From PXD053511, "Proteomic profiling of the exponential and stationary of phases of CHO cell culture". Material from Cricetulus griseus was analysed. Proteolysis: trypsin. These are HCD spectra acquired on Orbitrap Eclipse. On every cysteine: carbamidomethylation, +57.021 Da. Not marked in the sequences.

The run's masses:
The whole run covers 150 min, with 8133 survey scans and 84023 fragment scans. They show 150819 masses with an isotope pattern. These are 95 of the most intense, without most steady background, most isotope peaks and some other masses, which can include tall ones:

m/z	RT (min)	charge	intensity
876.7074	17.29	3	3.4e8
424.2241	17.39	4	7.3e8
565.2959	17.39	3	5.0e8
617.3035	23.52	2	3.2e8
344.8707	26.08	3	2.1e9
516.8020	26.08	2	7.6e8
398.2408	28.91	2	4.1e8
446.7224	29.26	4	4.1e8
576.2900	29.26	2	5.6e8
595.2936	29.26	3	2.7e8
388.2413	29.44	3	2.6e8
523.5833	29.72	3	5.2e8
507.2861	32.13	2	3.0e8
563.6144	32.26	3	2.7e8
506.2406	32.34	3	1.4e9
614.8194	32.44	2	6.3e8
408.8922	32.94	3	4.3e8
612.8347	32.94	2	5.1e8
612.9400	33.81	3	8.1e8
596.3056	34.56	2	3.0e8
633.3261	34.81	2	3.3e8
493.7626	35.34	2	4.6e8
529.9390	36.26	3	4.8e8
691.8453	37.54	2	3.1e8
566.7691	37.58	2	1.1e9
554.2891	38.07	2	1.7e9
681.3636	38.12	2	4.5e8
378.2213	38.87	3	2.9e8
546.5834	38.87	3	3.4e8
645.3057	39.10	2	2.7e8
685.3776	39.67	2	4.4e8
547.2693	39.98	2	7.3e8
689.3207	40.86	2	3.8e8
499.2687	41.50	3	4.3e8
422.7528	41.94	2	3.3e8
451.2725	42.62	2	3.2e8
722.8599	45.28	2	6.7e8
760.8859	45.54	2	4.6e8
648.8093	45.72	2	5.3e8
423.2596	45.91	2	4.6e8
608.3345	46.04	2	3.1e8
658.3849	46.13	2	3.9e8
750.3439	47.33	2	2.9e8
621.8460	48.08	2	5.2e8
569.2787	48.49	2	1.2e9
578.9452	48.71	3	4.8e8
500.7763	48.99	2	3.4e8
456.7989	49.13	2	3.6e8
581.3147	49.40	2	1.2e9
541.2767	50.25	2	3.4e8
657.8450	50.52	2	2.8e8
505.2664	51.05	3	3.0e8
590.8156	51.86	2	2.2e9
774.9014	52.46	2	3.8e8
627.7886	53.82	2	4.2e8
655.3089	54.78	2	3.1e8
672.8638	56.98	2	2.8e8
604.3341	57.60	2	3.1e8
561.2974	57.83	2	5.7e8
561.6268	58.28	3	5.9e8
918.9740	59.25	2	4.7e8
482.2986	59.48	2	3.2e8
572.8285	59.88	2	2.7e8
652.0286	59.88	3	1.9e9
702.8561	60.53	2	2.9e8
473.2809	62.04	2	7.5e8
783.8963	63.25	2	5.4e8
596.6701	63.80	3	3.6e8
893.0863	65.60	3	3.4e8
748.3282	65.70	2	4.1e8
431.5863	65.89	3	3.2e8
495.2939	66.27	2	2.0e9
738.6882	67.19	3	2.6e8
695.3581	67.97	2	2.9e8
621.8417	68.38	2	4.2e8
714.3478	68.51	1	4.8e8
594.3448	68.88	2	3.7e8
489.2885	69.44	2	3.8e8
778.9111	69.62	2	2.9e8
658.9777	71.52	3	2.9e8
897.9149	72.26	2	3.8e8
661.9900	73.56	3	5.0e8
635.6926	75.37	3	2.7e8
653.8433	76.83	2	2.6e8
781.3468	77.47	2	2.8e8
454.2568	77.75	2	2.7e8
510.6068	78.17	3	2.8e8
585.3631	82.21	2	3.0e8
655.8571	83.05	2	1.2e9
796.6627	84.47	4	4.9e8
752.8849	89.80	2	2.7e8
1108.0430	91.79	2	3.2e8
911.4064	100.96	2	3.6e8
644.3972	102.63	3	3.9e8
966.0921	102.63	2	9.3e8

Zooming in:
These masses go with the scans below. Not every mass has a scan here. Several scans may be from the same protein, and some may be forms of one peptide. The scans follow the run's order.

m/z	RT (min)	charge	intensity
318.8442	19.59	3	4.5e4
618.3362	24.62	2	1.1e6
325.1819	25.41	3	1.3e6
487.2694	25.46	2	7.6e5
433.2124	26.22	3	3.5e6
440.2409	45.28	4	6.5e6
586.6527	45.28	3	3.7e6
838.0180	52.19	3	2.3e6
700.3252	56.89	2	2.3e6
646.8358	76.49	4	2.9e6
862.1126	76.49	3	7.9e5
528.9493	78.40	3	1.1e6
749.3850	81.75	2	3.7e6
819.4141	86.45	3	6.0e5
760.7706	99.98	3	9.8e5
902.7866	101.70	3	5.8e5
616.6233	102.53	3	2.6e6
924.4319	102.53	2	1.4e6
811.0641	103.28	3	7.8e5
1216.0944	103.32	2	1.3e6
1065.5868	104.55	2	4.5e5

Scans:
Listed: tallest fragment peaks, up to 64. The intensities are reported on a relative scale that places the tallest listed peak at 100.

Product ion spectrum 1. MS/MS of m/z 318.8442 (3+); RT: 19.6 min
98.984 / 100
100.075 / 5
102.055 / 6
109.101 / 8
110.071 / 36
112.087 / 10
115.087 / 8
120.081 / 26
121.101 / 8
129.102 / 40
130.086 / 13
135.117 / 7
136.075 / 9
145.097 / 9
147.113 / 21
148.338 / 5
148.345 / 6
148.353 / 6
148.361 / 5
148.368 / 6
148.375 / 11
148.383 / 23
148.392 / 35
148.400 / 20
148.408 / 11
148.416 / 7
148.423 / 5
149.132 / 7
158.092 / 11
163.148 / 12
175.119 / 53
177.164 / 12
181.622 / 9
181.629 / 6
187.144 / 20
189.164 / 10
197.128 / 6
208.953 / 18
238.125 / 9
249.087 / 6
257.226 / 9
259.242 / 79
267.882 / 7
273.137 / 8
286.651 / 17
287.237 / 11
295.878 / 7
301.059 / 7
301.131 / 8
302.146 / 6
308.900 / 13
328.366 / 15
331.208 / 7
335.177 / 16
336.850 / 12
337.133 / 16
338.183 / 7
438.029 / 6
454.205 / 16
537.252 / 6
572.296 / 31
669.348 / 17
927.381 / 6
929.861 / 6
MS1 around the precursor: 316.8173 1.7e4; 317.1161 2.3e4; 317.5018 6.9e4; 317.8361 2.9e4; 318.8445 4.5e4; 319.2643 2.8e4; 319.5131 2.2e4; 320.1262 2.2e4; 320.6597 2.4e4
Fragment assignments:
y1+	175.119
y2+	338.183
y3++	238.125
y4+	572.296
y4++	286.651
y5+	669.348
y5++	335.177
y1-NH3+	158.092
a2+	145.097
imm. H	110.071
imm. R-NH3	112.087
imm. Y	136.075
Putative peptide: ATLPPHYR
Reliability: 99%

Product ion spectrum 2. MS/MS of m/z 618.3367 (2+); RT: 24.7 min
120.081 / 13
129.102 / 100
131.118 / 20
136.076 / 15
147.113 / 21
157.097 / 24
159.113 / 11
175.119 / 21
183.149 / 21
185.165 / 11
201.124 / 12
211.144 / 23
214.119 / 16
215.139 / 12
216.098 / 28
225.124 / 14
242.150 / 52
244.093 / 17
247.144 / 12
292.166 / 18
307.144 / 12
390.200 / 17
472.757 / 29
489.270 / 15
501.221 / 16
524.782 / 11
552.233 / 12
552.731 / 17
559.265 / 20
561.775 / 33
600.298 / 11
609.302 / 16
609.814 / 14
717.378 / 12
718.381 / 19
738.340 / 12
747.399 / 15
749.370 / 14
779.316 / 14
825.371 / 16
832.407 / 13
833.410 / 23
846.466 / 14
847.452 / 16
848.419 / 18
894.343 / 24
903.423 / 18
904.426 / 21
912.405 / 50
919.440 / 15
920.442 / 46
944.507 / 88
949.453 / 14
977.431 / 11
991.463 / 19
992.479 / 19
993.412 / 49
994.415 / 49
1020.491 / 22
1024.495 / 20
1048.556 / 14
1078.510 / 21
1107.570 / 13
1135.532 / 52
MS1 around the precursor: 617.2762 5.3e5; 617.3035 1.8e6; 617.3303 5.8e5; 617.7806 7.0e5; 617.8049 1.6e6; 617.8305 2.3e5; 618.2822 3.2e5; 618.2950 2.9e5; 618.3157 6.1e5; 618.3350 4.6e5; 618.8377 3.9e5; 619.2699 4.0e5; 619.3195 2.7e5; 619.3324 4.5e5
Fragment assignments:
y1+	147.113
y8+	847.452
y9+	944.507
y9++	472.757
y10+	1107.570
b2+	292.166
y1-H2O+	129.102
imm. Y	136.076
Putative peptide: KYPSNTEGLVK
Reliability: 90%
Looks chimeric with: VGGTSDVEVNEK, charge 2, m/z 617.30; its peaks: b2+ 157.097, b3+ 214.119, y3+ 390.200, y4+ 489.270, y6+ 717.378, y7+ 832.407, y8+ 919.440, y9+ 1020.491

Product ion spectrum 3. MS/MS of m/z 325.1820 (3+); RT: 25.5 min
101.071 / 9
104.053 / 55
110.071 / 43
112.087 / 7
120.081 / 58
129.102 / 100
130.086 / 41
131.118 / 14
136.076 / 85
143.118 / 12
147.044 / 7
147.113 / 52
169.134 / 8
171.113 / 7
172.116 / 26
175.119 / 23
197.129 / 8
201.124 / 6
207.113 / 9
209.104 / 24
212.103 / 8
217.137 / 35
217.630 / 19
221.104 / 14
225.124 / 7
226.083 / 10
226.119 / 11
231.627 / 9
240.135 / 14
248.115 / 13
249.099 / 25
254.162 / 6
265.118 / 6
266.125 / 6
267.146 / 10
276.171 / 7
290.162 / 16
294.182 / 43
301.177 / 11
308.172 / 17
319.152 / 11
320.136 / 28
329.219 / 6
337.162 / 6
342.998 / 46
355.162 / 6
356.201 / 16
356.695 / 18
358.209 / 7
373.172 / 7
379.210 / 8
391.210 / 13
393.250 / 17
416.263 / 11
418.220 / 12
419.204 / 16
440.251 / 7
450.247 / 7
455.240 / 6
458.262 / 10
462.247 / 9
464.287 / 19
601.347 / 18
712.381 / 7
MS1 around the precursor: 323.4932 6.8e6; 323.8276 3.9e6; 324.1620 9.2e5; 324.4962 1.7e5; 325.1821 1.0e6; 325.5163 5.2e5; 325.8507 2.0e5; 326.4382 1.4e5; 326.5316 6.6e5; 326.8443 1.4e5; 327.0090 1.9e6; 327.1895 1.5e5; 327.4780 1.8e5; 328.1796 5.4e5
Fragment assignments:
y1+	147.113
y2+	294.182
y3+	393.250
y3++	197.129
y4+	464.287
y5+	601.347
y5++	301.177
y1-H2O+	129.102
y1-NH3+	130.086
y2-H2O+	276.171
y6-NH3+	712.381
y6-NH3++	356.695
a2+	217.137
int. HAV	308.172
int. QHA	337.162
int. IQH	379.210
int. IQHA	450.247
int. HAVF	455.240
imm. Q	101.071
imm. M	104.053
imm. H	110.071
imm. F	120.081
Putative peptide: MIQHAVFK
Reliability: 99%

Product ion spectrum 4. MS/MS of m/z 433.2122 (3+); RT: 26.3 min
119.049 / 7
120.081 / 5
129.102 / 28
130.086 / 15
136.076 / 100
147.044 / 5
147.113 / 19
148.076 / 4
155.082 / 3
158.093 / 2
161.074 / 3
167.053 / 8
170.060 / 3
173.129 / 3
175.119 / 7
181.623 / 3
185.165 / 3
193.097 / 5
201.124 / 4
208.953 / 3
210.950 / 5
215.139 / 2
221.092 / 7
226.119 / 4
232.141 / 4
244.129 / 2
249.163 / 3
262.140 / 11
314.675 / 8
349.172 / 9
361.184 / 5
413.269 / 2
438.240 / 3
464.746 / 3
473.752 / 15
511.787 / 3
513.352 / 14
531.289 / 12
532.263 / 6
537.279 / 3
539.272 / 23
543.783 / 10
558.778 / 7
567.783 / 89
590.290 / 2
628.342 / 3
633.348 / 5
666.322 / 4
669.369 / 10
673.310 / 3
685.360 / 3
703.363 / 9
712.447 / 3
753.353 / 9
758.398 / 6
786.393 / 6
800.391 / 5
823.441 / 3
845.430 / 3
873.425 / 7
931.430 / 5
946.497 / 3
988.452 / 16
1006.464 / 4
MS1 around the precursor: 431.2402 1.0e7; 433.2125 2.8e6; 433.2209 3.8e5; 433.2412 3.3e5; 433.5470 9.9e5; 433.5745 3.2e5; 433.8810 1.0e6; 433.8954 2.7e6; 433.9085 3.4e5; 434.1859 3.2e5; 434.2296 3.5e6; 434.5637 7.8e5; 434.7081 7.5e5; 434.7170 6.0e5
Fragment assignments:
y1+	147.113
y2+	262.140
y3+	349.172
y7+	703.363
y9+	946.497
y9++	473.752
y10++	539.272
y11++	567.783
b2+	221.092
y1-H2O+	129.102
y1-NH3+	130.086
y2-H2O+	244.129
y5-NH3+	532.263
y9-H2O++	464.746
y11-H2O++	558.778
a2+	193.097
int. PG	155.082
int. SL-CO	173.129
int. SL	201.124
imm. Y	136.076
Putative peptide: YGMSRPGSLSDK
Reliability: 99%

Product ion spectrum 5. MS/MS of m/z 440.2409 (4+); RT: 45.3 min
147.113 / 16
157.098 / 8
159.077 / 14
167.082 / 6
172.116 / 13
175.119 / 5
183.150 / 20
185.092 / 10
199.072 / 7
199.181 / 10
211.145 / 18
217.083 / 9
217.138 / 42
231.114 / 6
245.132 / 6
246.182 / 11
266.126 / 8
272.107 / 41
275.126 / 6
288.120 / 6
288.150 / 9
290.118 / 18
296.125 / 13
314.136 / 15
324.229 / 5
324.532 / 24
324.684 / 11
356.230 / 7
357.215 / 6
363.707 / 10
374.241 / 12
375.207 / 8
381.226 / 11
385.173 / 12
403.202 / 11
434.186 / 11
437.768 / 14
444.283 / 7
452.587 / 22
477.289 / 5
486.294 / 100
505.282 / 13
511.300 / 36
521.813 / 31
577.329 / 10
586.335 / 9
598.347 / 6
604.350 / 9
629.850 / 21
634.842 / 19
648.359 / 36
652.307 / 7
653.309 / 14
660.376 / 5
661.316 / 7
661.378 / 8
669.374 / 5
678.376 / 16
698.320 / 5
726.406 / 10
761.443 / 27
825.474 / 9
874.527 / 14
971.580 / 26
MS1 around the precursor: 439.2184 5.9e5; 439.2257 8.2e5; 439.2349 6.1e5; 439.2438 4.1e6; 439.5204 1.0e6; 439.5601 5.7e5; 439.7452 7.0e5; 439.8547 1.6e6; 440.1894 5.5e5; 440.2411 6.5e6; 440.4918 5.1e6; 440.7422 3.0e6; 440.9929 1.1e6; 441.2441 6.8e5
Fragment assignments:
y1+	147.113
y2+	246.182
y3+	374.241
y4+	511.300
y5+	648.359
y5++	324.684
y6+	761.443
y6++	381.226
y7+	874.527
y7++	437.768
y8+	971.580
y8++	486.294
y8+++	324.532
y9++	521.813
y10++	586.335
y11++	629.850
y12++	678.376
y12+++	452.587
b2+	159.077
b3+	290.118
b4+	403.202
y3-H2O+	356.230
y3-NH3+	357.215
y10-H2O++	577.329
y12-H2O++	669.374
y13-NH3++	726.406
b3-H2O+	272.107
b7-H2O+	698.320
a4+	375.207
int. PS-CO	157.098
int. PS-H2O	167.082
int. IP-CO	183.150
int. PS	185.092
int. SE-H2O	199.072
int. IP	211.145
int. SE	217.083
int. MI-CO	217.138
int. MI	245.132
int. HQ	266.126
int. HH	275.126
int. SEA	288.120
int. PSE-H2O	296.125
int. PSE	314.136
int. PLL	324.229
int. PSEA	385.173
int. PLLHH	598.347
Putative peptide: GTMIPSEAPLLHHQVK
Reliability: 99%

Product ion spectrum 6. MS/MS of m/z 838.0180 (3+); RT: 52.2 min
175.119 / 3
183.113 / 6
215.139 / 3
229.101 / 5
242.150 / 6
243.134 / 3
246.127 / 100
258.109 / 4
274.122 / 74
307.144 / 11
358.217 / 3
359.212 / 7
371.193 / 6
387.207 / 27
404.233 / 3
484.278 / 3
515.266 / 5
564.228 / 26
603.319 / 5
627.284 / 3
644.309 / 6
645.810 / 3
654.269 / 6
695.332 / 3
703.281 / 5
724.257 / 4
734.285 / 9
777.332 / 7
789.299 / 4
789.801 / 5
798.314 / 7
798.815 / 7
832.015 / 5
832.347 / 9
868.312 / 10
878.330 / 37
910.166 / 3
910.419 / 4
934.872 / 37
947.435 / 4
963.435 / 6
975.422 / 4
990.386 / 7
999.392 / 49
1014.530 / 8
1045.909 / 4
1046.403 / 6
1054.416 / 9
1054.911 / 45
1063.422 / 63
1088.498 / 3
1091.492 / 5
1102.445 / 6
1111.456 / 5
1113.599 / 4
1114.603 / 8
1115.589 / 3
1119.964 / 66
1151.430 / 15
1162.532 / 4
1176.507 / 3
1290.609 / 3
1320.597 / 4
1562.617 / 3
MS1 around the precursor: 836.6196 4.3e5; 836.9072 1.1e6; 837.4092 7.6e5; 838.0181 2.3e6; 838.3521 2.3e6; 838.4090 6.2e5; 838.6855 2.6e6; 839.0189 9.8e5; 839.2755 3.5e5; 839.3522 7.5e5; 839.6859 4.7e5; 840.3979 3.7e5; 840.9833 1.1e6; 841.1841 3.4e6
Fragment assignments:
y2+	307.144
y4+	564.228
y5+	724.257
y7+	868.312
y10+	1151.430
y11++	654.269
y12++	734.285
y13++	798.314
y14++	878.330
y15++	934.872
y16++	999.392
y17++	1063.422
y18++	1119.964
y19++	1176.507
b2+	274.122
b3+	387.207
b4+	515.266
b5+	644.309
y13-NH3++	789.801
y16-H2O++	990.386
y17-H2O++	1054.416
y17-NH3++	1054.911
y18-NH3++	1111.456
b5-NH3+	627.284
a2+	246.127
a3+	359.212
precursor-H2O+++	832.015
precursor-NH3+++	832.347
int. EL-CO	215.139
int. IQ	242.150
int. EL	243.134
int. QE	258.109
int. IQE	371.193
int. LIQE	484.278
y13++ iso1	798.815
Putative peptide: CLIQELCQCRPGEGSCPCCK
Reliability: 99%

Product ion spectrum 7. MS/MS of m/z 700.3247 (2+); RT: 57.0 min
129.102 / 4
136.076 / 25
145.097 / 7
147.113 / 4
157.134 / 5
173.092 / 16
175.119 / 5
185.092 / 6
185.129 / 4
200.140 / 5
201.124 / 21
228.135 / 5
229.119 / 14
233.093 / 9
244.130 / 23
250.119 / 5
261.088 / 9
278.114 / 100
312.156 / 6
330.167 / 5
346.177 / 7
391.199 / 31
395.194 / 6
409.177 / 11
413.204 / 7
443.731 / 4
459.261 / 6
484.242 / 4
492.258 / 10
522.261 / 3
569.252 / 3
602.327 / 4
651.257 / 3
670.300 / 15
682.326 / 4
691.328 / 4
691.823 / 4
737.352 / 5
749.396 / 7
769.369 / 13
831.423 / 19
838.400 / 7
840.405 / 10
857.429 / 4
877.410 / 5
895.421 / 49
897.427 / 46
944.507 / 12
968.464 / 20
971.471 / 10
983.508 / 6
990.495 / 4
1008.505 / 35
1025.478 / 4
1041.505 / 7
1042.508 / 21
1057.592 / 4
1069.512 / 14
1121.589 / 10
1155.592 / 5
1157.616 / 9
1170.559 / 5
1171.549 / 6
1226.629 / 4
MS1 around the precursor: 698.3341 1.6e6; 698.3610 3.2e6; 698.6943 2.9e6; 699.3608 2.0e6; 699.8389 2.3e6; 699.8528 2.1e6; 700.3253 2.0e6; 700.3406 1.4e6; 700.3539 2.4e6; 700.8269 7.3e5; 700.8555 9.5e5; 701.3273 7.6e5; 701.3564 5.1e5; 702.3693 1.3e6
Fragment assignments:
y1+	147.113
y11+	1171.549
b2+	229.119
y1-H2O+	129.102
y4-NH3+	569.252
a2+	201.124
precursor-H2O++	691.328
imm. Y	136.076
Putative peptide: DLGTADSGPYFEK
Reliability: 40%
Also possible: DLTGADSGPYFEK (confidence 5%); another sequence or form (confidence 55%)
Two adjacent residues could be the other way round.

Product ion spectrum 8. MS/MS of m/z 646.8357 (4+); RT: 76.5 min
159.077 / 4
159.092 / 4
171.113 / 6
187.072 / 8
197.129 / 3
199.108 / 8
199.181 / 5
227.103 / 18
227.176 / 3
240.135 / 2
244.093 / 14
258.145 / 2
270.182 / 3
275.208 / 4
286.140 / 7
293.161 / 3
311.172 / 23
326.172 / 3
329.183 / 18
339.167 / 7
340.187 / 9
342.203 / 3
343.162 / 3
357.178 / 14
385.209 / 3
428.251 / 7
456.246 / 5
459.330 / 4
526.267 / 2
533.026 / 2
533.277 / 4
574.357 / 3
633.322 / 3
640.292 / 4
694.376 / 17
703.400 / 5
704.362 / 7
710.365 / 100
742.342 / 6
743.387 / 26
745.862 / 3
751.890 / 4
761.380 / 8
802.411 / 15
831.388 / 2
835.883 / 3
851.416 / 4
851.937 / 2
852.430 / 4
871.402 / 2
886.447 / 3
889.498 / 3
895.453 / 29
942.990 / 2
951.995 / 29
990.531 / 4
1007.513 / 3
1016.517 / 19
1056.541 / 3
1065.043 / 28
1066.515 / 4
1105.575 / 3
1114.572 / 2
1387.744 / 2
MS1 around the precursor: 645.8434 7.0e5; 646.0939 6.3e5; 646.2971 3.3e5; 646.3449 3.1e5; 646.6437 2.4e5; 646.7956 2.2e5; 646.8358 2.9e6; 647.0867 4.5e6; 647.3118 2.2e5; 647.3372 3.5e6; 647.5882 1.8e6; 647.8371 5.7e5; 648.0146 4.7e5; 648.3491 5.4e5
Fragment assignments:
y2+	275.208
y4+	459.330
y5+	574.357
y6+	703.400
y8+	889.498
y10+	1105.575
y13+	1387.744
y13++	694.376
y14++	751.890
y15++	802.411
y16++	895.453
y17++	951.995
y18++	1016.517
y19++	1065.043
y19+++	710.365
y20++	1114.572
y20+++	743.387
b2+	187.072
b3+	244.093
b4+	357.178
b5+	456.246
y16-H2O++	886.447
y17-H2O++	942.990
y18-H2O++	1007.513
b4-H2O+	339.167
a2+	159.077
a4+	329.183
a5+	428.251
int. GI	171.113
int. VP	197.129
int. PE-CO	199.108
int. PE	227.103
int. GIV	270.182
int. DGI	286.140
int. VPE	326.172
int. PEI	340.187
int. DGIV	385.209
int. PEIW	526.267
int. PEIWTD	742.342
imm. W	159.092
Putative peptide: ADGIVPEIWTDGPKDTSVEDALKK
Reliability: 99%

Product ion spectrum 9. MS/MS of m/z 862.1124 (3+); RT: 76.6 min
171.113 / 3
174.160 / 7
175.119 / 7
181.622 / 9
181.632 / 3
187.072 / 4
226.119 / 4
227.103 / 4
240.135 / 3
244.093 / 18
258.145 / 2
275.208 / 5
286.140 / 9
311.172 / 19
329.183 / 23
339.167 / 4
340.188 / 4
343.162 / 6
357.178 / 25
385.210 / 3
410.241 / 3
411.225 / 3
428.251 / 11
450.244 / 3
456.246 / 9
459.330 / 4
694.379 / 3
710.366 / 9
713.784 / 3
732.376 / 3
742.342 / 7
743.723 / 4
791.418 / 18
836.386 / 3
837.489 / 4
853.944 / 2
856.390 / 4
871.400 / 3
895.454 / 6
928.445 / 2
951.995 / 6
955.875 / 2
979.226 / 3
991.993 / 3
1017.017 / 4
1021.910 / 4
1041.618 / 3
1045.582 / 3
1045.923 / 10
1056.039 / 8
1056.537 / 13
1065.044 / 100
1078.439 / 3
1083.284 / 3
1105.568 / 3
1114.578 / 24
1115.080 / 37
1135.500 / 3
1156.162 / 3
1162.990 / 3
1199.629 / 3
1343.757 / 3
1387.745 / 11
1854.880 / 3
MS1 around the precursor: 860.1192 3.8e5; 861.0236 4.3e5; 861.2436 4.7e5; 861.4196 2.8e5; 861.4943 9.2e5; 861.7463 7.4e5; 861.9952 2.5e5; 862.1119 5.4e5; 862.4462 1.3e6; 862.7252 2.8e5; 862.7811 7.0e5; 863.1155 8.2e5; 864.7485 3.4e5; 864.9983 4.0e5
The same neutral mass as scan 8, in a different charge state and at about the same time. Shared peaks include that scan's y4+, y10+, y13+, y13++, y16++, y17++, y19++ and y20++.
Fragment assignments:
y2+	275.208
y4+	459.330
y10+	1105.568
y13+	1387.745
y13++	694.379
y16++	895.454
y17++	951.995
y19++	1065.044
y20++	1114.578
y22++	1199.629
b2+	187.072
b3+	244.093
b4+	357.178
b5+	456.246
y19-H2O++	1056.039
y19-NH3++	1056.537
b4-H2O+	339.167
a4+	329.183
a5+	428.251
int. GI	171.113
int. PE	227.103
int. DGI	286.140
int. PEI	340.188
int. DGIV	385.210
int. PEIWTD	742.342
y20++ iso1	1115.080
Putative peptide: ADGIVPEIWTDGPKDTSVEDALKK
Reliability: 90%

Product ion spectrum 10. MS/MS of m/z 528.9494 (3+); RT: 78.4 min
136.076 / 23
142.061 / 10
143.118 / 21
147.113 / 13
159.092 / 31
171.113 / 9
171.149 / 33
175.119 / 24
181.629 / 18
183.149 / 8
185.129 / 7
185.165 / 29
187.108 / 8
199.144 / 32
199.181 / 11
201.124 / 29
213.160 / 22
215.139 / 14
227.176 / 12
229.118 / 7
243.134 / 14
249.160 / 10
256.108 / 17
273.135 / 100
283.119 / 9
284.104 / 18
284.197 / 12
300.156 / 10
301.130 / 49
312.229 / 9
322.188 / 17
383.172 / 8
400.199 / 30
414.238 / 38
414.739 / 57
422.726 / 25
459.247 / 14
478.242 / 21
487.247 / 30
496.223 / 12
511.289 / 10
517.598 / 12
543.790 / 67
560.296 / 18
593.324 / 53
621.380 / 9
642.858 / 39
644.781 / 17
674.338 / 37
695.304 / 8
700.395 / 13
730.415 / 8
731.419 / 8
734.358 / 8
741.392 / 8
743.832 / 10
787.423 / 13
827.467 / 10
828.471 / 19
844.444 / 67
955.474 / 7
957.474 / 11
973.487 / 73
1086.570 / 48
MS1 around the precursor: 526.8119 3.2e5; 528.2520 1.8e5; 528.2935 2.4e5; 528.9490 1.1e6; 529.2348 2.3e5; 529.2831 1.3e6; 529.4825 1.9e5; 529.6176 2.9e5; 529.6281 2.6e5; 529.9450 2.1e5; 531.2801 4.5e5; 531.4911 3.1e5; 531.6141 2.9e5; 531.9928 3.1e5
Fragment assignments:
y1+	175.119
y2+	322.188
y3+	459.247
y4+	560.296
y5+	674.338
y6+	787.423
y7+	844.444
y7++	422.726
y8+	973.487
y8++	487.247
y9+	1086.570
y9++	543.790
y10++	593.324
y11++	642.858
b2+	301.130
b3+	400.199
b6+	741.392
y8-H2O+	955.474
y8-H2O++	478.242
b2-H2O+	283.119
b2-NH3+	284.104
b3-NH3+	383.172
a2+	273.135
int. GL-CO	143.118
int. GL	171.113
int. VV-CO	171.149
int. VL-CO	185.165
int. VV	199.144
int. VL	213.160
int. LE-CO	215.139
int. LE	243.134
int. LEG	300.156
int. VVL	312.229
imm. W	159.092
Putative peptide: NWVVLEGLNTHFR
Reliability: 99%

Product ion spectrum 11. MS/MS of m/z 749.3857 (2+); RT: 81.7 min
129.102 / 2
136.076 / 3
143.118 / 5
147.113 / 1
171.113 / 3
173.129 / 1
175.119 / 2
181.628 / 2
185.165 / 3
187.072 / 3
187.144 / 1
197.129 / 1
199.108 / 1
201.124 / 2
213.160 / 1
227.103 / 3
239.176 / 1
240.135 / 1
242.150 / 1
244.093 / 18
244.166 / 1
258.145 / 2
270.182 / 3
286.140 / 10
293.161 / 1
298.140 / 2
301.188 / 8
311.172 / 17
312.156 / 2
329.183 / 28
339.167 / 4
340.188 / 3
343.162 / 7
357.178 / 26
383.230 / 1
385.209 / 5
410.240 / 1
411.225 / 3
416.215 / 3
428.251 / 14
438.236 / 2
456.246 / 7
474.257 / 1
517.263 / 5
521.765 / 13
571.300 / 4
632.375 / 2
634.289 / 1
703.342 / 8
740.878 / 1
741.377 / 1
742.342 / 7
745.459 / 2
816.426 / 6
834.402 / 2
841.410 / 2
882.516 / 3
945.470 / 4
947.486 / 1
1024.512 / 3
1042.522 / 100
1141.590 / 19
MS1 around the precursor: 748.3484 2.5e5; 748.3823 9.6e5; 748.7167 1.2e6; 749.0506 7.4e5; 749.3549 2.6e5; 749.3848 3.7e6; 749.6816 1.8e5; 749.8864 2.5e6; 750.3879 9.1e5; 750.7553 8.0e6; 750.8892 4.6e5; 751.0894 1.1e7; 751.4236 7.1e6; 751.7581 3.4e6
Against scan 8, the neutral mass is about 1086.56 Da lighter. Recurring here: scan 8's b2+, b3+, b4+ and b5+. Shifted by that mass, divided by the ion's charge: scan 8's y13+ to 301.188 (y3+ here), y19++ to 521.765 (y9++ here), y20++ to 571.300 (y10++ here).
Fragment assignments:
y1+	147.113
y2+	244.166
y3+	301.188
y4+	416.215
y5+	517.263
y6+	703.342
y7+	816.426
y8+	945.470
y9+	1042.522
y9++	521.765
y10+	1141.590
y10++	571.300
b2+	187.072
b3+	244.093
b4+	357.178
b5+	456.246
y1-H2O+	129.102
y9-H2O+	1024.512
b4-H2O+	339.167
b5-H2O+	438.236
a4+	329.183
a5+	428.251
precursor-NH3++	740.878
int. GI-CO	143.118
int. GI	171.113
int. IV-CO	185.165
int. VP	197.129
int. PE-CO	199.108
int. IV	213.160
int. PE	227.103
int. GIV	270.182
int. DGI	286.140
int. PEI	340.188
int. DGIV	385.209
int. PEIWTD	742.342
precursor-NH3++ iso1	741.377
Putative peptide: ADGIVPEIWTDGPK
Reliability: 99%

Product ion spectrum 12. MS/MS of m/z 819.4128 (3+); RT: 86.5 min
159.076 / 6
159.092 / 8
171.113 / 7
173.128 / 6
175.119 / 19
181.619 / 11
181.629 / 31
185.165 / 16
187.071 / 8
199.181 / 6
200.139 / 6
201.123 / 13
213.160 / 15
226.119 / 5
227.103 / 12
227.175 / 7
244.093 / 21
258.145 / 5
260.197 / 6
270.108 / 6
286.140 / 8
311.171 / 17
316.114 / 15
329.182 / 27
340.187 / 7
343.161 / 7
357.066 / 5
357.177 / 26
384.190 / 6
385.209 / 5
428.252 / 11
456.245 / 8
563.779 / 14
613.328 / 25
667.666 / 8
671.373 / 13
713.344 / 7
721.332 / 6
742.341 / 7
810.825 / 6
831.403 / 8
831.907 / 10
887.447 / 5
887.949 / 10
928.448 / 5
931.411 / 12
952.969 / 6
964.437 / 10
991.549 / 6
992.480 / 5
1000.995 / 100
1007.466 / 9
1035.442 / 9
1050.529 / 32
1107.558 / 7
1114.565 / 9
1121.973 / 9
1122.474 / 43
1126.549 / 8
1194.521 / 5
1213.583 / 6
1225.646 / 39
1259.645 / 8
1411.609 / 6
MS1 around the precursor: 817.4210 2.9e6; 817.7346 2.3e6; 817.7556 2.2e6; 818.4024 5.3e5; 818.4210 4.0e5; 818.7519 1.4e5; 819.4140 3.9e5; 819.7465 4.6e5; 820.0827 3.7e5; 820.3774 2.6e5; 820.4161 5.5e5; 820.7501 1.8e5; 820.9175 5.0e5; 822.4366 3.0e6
Relative to scan 8, this peptide measures about 128.10 Da lighter. The peaks in common include scan 8's b2+, b3+, b4+ and b5+. Shifted by that mass, divided by the ion's charge: scan 8's y13+ to 1259.645 (y12+ here), y16++ to 831.403 (y15++ here), y17++ to 887.949 (y16++ here), y19++ to 1000.995 (y18++ here), y20++ to 1050.529 (y19++ here).
Fragment assignments:
y2+	260.197
y12+	1259.645
y15++	831.403
y16++	887.949
y18++	1000.995
y19++	1050.529
b2+	187.071
b3+	244.093
b4+	357.177
b5+	456.245
y4-H2O+	428.252
y18-NH3++	992.480
a2+	159.076
a4+	329.182
int. DGP	270.108
int. DGI	286.140
int. EDA	316.114
int. PEI	340.187
int. DGIV	385.209
int. PEIWTD	742.341
imm. W	159.092
y15++ iso1	831.907
Putative peptide: ADGIVPEIWTDGPKDTSVEDALK
Reliability: 90%

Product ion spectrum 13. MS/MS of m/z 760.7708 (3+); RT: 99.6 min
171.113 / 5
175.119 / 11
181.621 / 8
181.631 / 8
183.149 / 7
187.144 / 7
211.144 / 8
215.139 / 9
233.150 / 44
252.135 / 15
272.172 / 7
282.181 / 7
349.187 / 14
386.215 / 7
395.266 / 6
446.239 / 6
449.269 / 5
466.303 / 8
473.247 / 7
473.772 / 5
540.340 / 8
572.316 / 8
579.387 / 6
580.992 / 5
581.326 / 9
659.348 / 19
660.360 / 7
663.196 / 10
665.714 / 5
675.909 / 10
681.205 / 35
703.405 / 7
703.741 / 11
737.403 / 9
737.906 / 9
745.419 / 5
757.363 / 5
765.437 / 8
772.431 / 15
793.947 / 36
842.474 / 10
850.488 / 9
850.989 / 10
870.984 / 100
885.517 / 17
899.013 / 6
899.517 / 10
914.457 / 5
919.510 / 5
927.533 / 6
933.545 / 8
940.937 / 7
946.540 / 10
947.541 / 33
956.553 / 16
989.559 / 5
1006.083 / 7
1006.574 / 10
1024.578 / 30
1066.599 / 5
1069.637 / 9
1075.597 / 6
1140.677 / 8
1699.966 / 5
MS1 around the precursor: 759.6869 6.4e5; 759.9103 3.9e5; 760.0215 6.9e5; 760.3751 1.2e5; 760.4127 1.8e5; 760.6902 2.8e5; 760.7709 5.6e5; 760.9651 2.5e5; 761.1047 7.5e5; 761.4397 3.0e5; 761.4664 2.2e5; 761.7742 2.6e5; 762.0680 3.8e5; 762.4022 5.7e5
Fragment assignments: -
Putative peptide: no reliable match

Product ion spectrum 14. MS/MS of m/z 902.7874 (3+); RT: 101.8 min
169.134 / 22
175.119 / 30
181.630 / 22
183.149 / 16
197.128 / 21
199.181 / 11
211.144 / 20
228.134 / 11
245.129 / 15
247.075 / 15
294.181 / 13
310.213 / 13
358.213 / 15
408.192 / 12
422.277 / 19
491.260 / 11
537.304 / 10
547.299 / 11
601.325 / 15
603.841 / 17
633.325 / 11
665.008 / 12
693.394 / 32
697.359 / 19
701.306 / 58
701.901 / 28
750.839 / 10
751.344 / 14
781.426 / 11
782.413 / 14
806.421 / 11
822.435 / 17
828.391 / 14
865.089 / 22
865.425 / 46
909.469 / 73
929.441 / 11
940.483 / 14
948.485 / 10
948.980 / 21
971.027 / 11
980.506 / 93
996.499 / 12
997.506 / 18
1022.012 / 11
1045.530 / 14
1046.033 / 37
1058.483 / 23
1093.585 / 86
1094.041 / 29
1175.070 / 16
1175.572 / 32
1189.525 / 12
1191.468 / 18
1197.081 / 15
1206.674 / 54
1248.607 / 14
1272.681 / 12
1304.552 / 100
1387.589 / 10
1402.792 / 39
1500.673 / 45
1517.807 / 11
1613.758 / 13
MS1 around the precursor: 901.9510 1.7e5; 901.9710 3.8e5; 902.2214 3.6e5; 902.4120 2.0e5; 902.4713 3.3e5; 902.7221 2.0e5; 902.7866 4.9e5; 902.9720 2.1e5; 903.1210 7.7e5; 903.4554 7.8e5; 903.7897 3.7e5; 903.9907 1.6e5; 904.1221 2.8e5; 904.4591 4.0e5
Fragment assignments:
y2+	294.181
y3+	422.277
y4+	537.304
y6+	693.394
y7+	822.435
y8+	909.469
y9+	980.506
y10+	1093.585
y10++	547.299
y11+	1206.674
y11++	603.841
y13+	1402.792
y13++	701.901
y21++	1175.070
y22++	1248.607
y23+++	865.089
b2+	211.144
b3+	358.213
b7+	828.391
b8+	929.441
b9+	1058.483
b10+	1189.525
b11+	1304.552
b13+	1500.673
b14+	1613.758
a2+	183.149
int. PV-CO	169.134
int. PV	197.128
int. PF	245.129
int. MD	247.075
int. PVI	310.213
int. PFY	408.192
y23+++ iso1	865.425
y21++ iso1	1175.572
Putative peptide: IPFYGSYTEMDPVIIASEGVDKFK
Reliability: 95%

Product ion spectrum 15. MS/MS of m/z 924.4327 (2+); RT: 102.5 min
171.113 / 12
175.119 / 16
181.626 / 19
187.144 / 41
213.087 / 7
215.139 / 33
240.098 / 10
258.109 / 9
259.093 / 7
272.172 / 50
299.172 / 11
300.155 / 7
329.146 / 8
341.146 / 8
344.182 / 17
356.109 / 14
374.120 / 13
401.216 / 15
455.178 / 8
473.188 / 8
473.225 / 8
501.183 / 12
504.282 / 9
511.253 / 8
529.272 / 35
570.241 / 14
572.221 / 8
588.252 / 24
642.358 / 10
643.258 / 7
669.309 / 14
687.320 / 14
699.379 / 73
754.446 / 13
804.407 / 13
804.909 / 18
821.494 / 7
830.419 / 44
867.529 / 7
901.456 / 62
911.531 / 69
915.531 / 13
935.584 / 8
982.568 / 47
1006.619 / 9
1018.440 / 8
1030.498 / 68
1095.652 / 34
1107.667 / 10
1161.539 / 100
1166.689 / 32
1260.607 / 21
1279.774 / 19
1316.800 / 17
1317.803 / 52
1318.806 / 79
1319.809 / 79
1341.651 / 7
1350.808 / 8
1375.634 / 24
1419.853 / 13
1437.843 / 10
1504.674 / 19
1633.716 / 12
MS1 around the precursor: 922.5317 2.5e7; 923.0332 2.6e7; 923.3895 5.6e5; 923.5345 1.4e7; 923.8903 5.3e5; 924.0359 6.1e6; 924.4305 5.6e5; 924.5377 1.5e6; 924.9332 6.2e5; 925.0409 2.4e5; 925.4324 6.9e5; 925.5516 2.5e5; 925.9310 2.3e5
Fragment assignments:
y1+	175.119
y2+	272.172
y3+	401.216
y4+	529.272
y5+	642.358
y6+	699.379
y7+	830.419
y8+	901.456
y9+	1030.498
y10+	1161.539
y11+	1260.607
y12+	1375.634
y13+	1504.674
y14+	1633.716
b2+	215.139
b3+	344.182
b4+	473.225
b5+	588.252
b6+	687.320
b9+	1018.440
b5-H2O+	570.241
b6-H2O+	669.309
a2+	187.144
int. GI	171.113
int. QE-H2O	240.098
int. QE	258.109
int. EE	259.093
int. GIQ	299.172
int. EED-H2O	356.109
int. EED	374.120
int. EEDV	473.188
Putative peptide: TLEEDVMEAMGIQEPR
Reliability: 99%

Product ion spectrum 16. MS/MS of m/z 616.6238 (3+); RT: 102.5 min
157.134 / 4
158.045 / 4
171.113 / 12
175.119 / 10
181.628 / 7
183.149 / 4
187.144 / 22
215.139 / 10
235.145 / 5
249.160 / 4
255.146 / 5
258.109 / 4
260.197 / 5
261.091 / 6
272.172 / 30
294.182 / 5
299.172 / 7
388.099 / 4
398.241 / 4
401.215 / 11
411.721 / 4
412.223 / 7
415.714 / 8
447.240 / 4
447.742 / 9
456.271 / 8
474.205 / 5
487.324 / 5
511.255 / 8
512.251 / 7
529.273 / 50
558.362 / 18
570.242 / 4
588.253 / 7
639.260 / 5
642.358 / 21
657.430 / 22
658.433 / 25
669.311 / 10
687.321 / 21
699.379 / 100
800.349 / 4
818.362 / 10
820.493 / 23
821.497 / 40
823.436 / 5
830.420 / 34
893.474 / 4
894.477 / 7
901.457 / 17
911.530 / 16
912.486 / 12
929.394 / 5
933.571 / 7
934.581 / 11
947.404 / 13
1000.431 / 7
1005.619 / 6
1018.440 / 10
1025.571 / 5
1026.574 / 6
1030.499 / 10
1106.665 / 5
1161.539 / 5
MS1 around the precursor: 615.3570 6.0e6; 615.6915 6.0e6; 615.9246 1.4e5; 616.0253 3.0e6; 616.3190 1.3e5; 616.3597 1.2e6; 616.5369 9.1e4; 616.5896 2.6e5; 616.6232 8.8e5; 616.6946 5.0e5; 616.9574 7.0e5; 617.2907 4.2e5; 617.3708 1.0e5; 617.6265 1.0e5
The same neutral mass as scan 15, in a different charge state and at about the same time. Recurring here: scan 15's y3+, y4+, y5+, y6+, y7+, y8+, y9+ and y10+.
Fragment assignments:
y1+	175.119
y2+	272.172
y3+	401.215
y4+	529.273
y5+	642.358
y6+	699.379
y7+	830.420
y7++	415.714
y8+	901.457
y9+	1030.499
y10+	1161.539
b2+	215.139
b5+	588.253
b6+	687.321
b7+	818.362
b8+	947.404
b9+	1018.440
y2-NH3+	255.146
y4-NH3+	512.251
b5-H2O+	570.242
b6-H2O+	669.311
b7-H2O+	800.349
b8-H2O+	929.394
b9-H2O+	1000.431
a2+	187.144
int. GI	171.113
int. QE	258.109
int. ME	261.091
int. GIQ	299.172
Putative peptide: TLEEDVMEAMGIQEPR
Reliability: 99%

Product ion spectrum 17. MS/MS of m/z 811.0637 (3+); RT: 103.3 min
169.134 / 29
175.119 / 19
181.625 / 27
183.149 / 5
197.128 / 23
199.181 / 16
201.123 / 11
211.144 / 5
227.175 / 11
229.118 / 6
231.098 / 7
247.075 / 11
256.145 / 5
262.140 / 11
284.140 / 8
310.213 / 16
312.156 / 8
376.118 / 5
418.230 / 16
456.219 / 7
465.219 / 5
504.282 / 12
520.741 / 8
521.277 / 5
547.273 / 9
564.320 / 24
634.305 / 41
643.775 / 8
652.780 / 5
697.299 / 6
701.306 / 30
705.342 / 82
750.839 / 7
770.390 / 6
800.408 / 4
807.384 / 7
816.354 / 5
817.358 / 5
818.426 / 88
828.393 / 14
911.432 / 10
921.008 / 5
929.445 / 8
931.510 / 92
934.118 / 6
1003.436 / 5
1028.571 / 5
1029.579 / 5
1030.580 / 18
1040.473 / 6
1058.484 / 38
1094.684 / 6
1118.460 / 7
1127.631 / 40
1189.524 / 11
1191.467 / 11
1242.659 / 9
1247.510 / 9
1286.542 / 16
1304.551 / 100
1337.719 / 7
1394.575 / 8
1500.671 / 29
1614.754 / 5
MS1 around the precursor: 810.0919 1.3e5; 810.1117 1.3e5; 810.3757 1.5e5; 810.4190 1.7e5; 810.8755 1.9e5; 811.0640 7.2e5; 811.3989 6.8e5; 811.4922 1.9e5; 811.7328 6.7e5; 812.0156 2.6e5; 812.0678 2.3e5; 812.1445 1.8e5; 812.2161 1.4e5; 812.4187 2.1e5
Compared with scan 14, the neutral mass is about 275.17 Da lighter. Recurring here: scan 14's b2+, b7+, b8+, b9+, b10+, b11+ and b13+. Moved by the same mass: that scan's y4+ to 262.140 (y2+ here), y6+ to 418.230 (y4+ here), y7+ to 547.273 (y5+ here), y8+ to 634.305 (y6+ here), y9+ to 705.342 (y7+ here).
Fragment assignments:
y2+	262.140
y4+	418.230
y5+	547.273
y6+	634.305
y7+	705.342
y8+	818.426
y9+	931.510
y10+	1030.580
y11+	1127.631
y11++	564.320
y12+	1242.659
b2+	211.144
b4+	521.277
b7+	828.393
b8+	929.445
b9+	1058.484
b10+	1189.524
b11+	1304.551
b13+	1500.671
y8-H2O+	800.408
b8-H2O+	911.432
b9-H2O+	1040.473
b11-H2O+	1286.542
a2+	183.149
int. PV-CO	169.134
int. PV	197.128
int. II-CO	199.181
int. II	227.175
int. TE	231.098
int. MD	247.075
int. PVI	310.213
int. DPV	312.156
int. EMD	376.118
Putative peptide: IPFYGSYTEMDPVIIASEGVDK
Reliability: 90%
Also possible: PIFYGSYTEMDPVIIASEGVDK (confidence 10%)
Two adjacent residues could be the other way round.

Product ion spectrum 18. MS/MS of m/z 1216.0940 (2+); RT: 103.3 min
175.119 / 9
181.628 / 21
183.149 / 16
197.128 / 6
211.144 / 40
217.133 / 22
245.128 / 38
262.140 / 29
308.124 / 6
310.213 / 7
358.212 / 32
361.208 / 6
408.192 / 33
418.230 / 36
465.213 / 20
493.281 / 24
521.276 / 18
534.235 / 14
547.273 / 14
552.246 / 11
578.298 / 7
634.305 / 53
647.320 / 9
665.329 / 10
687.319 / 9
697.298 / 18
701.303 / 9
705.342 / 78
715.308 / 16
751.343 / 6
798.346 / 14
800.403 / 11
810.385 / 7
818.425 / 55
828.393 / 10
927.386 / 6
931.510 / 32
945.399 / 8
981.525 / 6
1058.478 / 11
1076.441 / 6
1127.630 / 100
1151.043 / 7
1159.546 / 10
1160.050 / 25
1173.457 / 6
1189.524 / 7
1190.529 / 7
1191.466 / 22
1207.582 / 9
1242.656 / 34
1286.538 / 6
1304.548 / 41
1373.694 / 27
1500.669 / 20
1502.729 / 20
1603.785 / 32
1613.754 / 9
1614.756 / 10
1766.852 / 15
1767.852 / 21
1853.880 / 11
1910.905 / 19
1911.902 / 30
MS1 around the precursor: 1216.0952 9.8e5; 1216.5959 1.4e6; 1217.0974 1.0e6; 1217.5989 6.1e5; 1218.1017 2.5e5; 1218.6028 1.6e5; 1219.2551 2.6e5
The same neutral mass as scan 17, at another charge and at about the same time. Recurring here: scan 17's y4+, y5+, y6+, y7+, y8+, y9+, y11+ and y12+.
Fragment assignments:
y2+	262.140
y3+	361.208
y4+	418.230
y5+	547.273
y6+	634.305
y7+	705.342
y8+	818.425
y9+	931.510
y11+	1127.630
y12+	1242.656
y13+	1373.694
y14+	1502.729
y15+	1603.785
y16+	1766.852
y17+	1853.880
y18+	1910.905
y21++	1159.546
b2+	211.144
b3+	358.212
b4+	521.276
b5+	578.298
b6+	665.329
b7+	828.393
b9+	1058.478
b10+	1189.524
b11+	1304.548
b13+	1500.669
b14+	1613.754
y21-NH3++	1151.043
b6-H2O+	647.320
b7-H2O+	810.385
b11-H2O+	1286.538
a2+	183.149
a4+	493.281
a7+	800.403
precursor-NH3++	1207.582
int. PV	197.128
int. PF-CO	217.133
int. PF	245.128
int. YGS	308.124
int. PVI	310.213
int. PFY	408.192
int. PFYG	465.213
int. PFYGS	552.246
int. PFYGSY	715.308
y21++ iso1	1160.050
b10+ iso1	1190.529
b14+ iso1	1614.756
y16+ iso1	1767.852
y18+ iso1	1911.902
Putative peptide: IPFYGSYTEMDPVIIASEGVDK
Reliability: 99%

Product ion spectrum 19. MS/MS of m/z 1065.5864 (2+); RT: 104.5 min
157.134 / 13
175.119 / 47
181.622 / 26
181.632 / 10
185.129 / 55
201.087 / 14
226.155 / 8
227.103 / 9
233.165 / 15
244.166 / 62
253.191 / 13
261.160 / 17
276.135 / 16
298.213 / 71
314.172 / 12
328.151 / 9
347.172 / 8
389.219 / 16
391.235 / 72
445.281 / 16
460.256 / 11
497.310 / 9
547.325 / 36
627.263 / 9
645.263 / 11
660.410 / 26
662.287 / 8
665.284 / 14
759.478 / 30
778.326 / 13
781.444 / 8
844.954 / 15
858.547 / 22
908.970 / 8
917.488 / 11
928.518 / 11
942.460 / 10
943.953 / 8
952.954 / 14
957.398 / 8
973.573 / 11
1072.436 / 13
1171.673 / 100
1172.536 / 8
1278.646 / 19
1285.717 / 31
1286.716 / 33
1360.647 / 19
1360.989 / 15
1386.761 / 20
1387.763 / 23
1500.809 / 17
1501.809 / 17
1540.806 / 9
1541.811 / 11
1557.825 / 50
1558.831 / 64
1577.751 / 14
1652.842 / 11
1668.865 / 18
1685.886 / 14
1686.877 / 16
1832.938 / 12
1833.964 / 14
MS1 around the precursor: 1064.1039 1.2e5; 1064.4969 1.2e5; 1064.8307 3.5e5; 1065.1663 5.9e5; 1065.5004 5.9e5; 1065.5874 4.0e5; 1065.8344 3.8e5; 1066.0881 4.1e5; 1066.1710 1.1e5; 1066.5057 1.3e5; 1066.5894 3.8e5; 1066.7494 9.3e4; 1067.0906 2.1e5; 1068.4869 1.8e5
Fragment assignments:
y2+	244.166
y3+	391.235
y5+	547.325
y6+	660.410
y7+	759.478
y8+	858.547
y9+	973.573
y11+	1171.673
y12+	1285.717
y13+	1386.761
y14+	1500.809
y15+	1557.825
y16+	1685.886
b2+	185.129
b3+	298.213
b4+	445.281
y2-H2O+	226.155
y15-NH3+	1540.806
y16-NH3+	1668.865
a2+	157.134
int. IF-CO	233.165
int. IF	261.160
int. FQ	276.135
int. DVV	314.172
int. IFQ	389.219
y12+ iso1	1286.716
y13+ iso1	1387.763
y14+ iso1	1501.809
y15-NH3+ iso1	1541.811
y15+ iso1	1558.831
y16+ iso1	1686.877
Putative peptide: AIIFQGNTNPTDVVLGVFPK
Reliability: 99%

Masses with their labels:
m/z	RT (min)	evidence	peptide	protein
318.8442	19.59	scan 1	ATLPPHYR	Mrpl24
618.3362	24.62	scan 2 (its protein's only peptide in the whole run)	KYPSNTEGLVK	Mpzl1 (rests on one peptide)
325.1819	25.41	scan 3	MIQHAVFK	Srp54
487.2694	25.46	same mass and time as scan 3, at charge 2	MIQHAVFK	Srp54
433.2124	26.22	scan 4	YGMSRPGSLSDK	Mrpl24
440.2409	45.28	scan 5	GTMIPSEAPLLHHQVK	Mrpl24
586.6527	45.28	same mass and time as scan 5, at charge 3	GTMIPSEAPLLHHQVK	Mrpl24
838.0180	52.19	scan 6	CLIQELCQCRPGEGSCPCCK	Twsg1
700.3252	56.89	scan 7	DLGTADSGPYFEK (only a guess)	Tnrc6b, if the peptide is right
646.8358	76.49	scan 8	ADGIVPEIWTDGPKDTSVEDALKK	Mrpl24
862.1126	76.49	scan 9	ADGIVPEIWTDGPKDTSVEDALKK	Mrpl24
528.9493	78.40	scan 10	NWVVLEGLNTHFR	Mrpl24
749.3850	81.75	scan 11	ADGIVPEIWTDGPK	Mrpl24
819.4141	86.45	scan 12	ADGIVPEIWTDGPKDTSVEDALK	Mrpl24
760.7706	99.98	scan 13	unlabelled	-
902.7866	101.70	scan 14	IPFYGSYTEMDPVIIASEGVDKFK	Srp54
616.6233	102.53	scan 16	TLEEDVMEAMGIQEPR	Mrpl24
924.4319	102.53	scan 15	TLEEDVMEAMGIQEPR	Mrpl24
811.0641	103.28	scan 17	IPFYGSYTEMDPVIIASEGVDK	Srp54
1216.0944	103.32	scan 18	IPFYGSYTEMDPVIIASEGVDK	Srp54
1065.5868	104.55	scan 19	AIIFQGNTNPTDVVLGVFPK	Nrp1

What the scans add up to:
- Scans 1, 4, 5, 8, 9, 10, 11, 12, 15 and 16: 8 peptides of Large ribosomal subunit protein uL24m (Mrpl24, G3HG71). These scans cover residues 13-32, 84-96, 106-121, 162-185 and 193-208 of its 216 residues.
- Scans 3, 14, 17 and 18: 3 peptides of Signal recognition particle 54 kDa protein (Srp54, A0A9J7JYH7). These scans cover residues 74-81 and 157-180 of its 575 residues.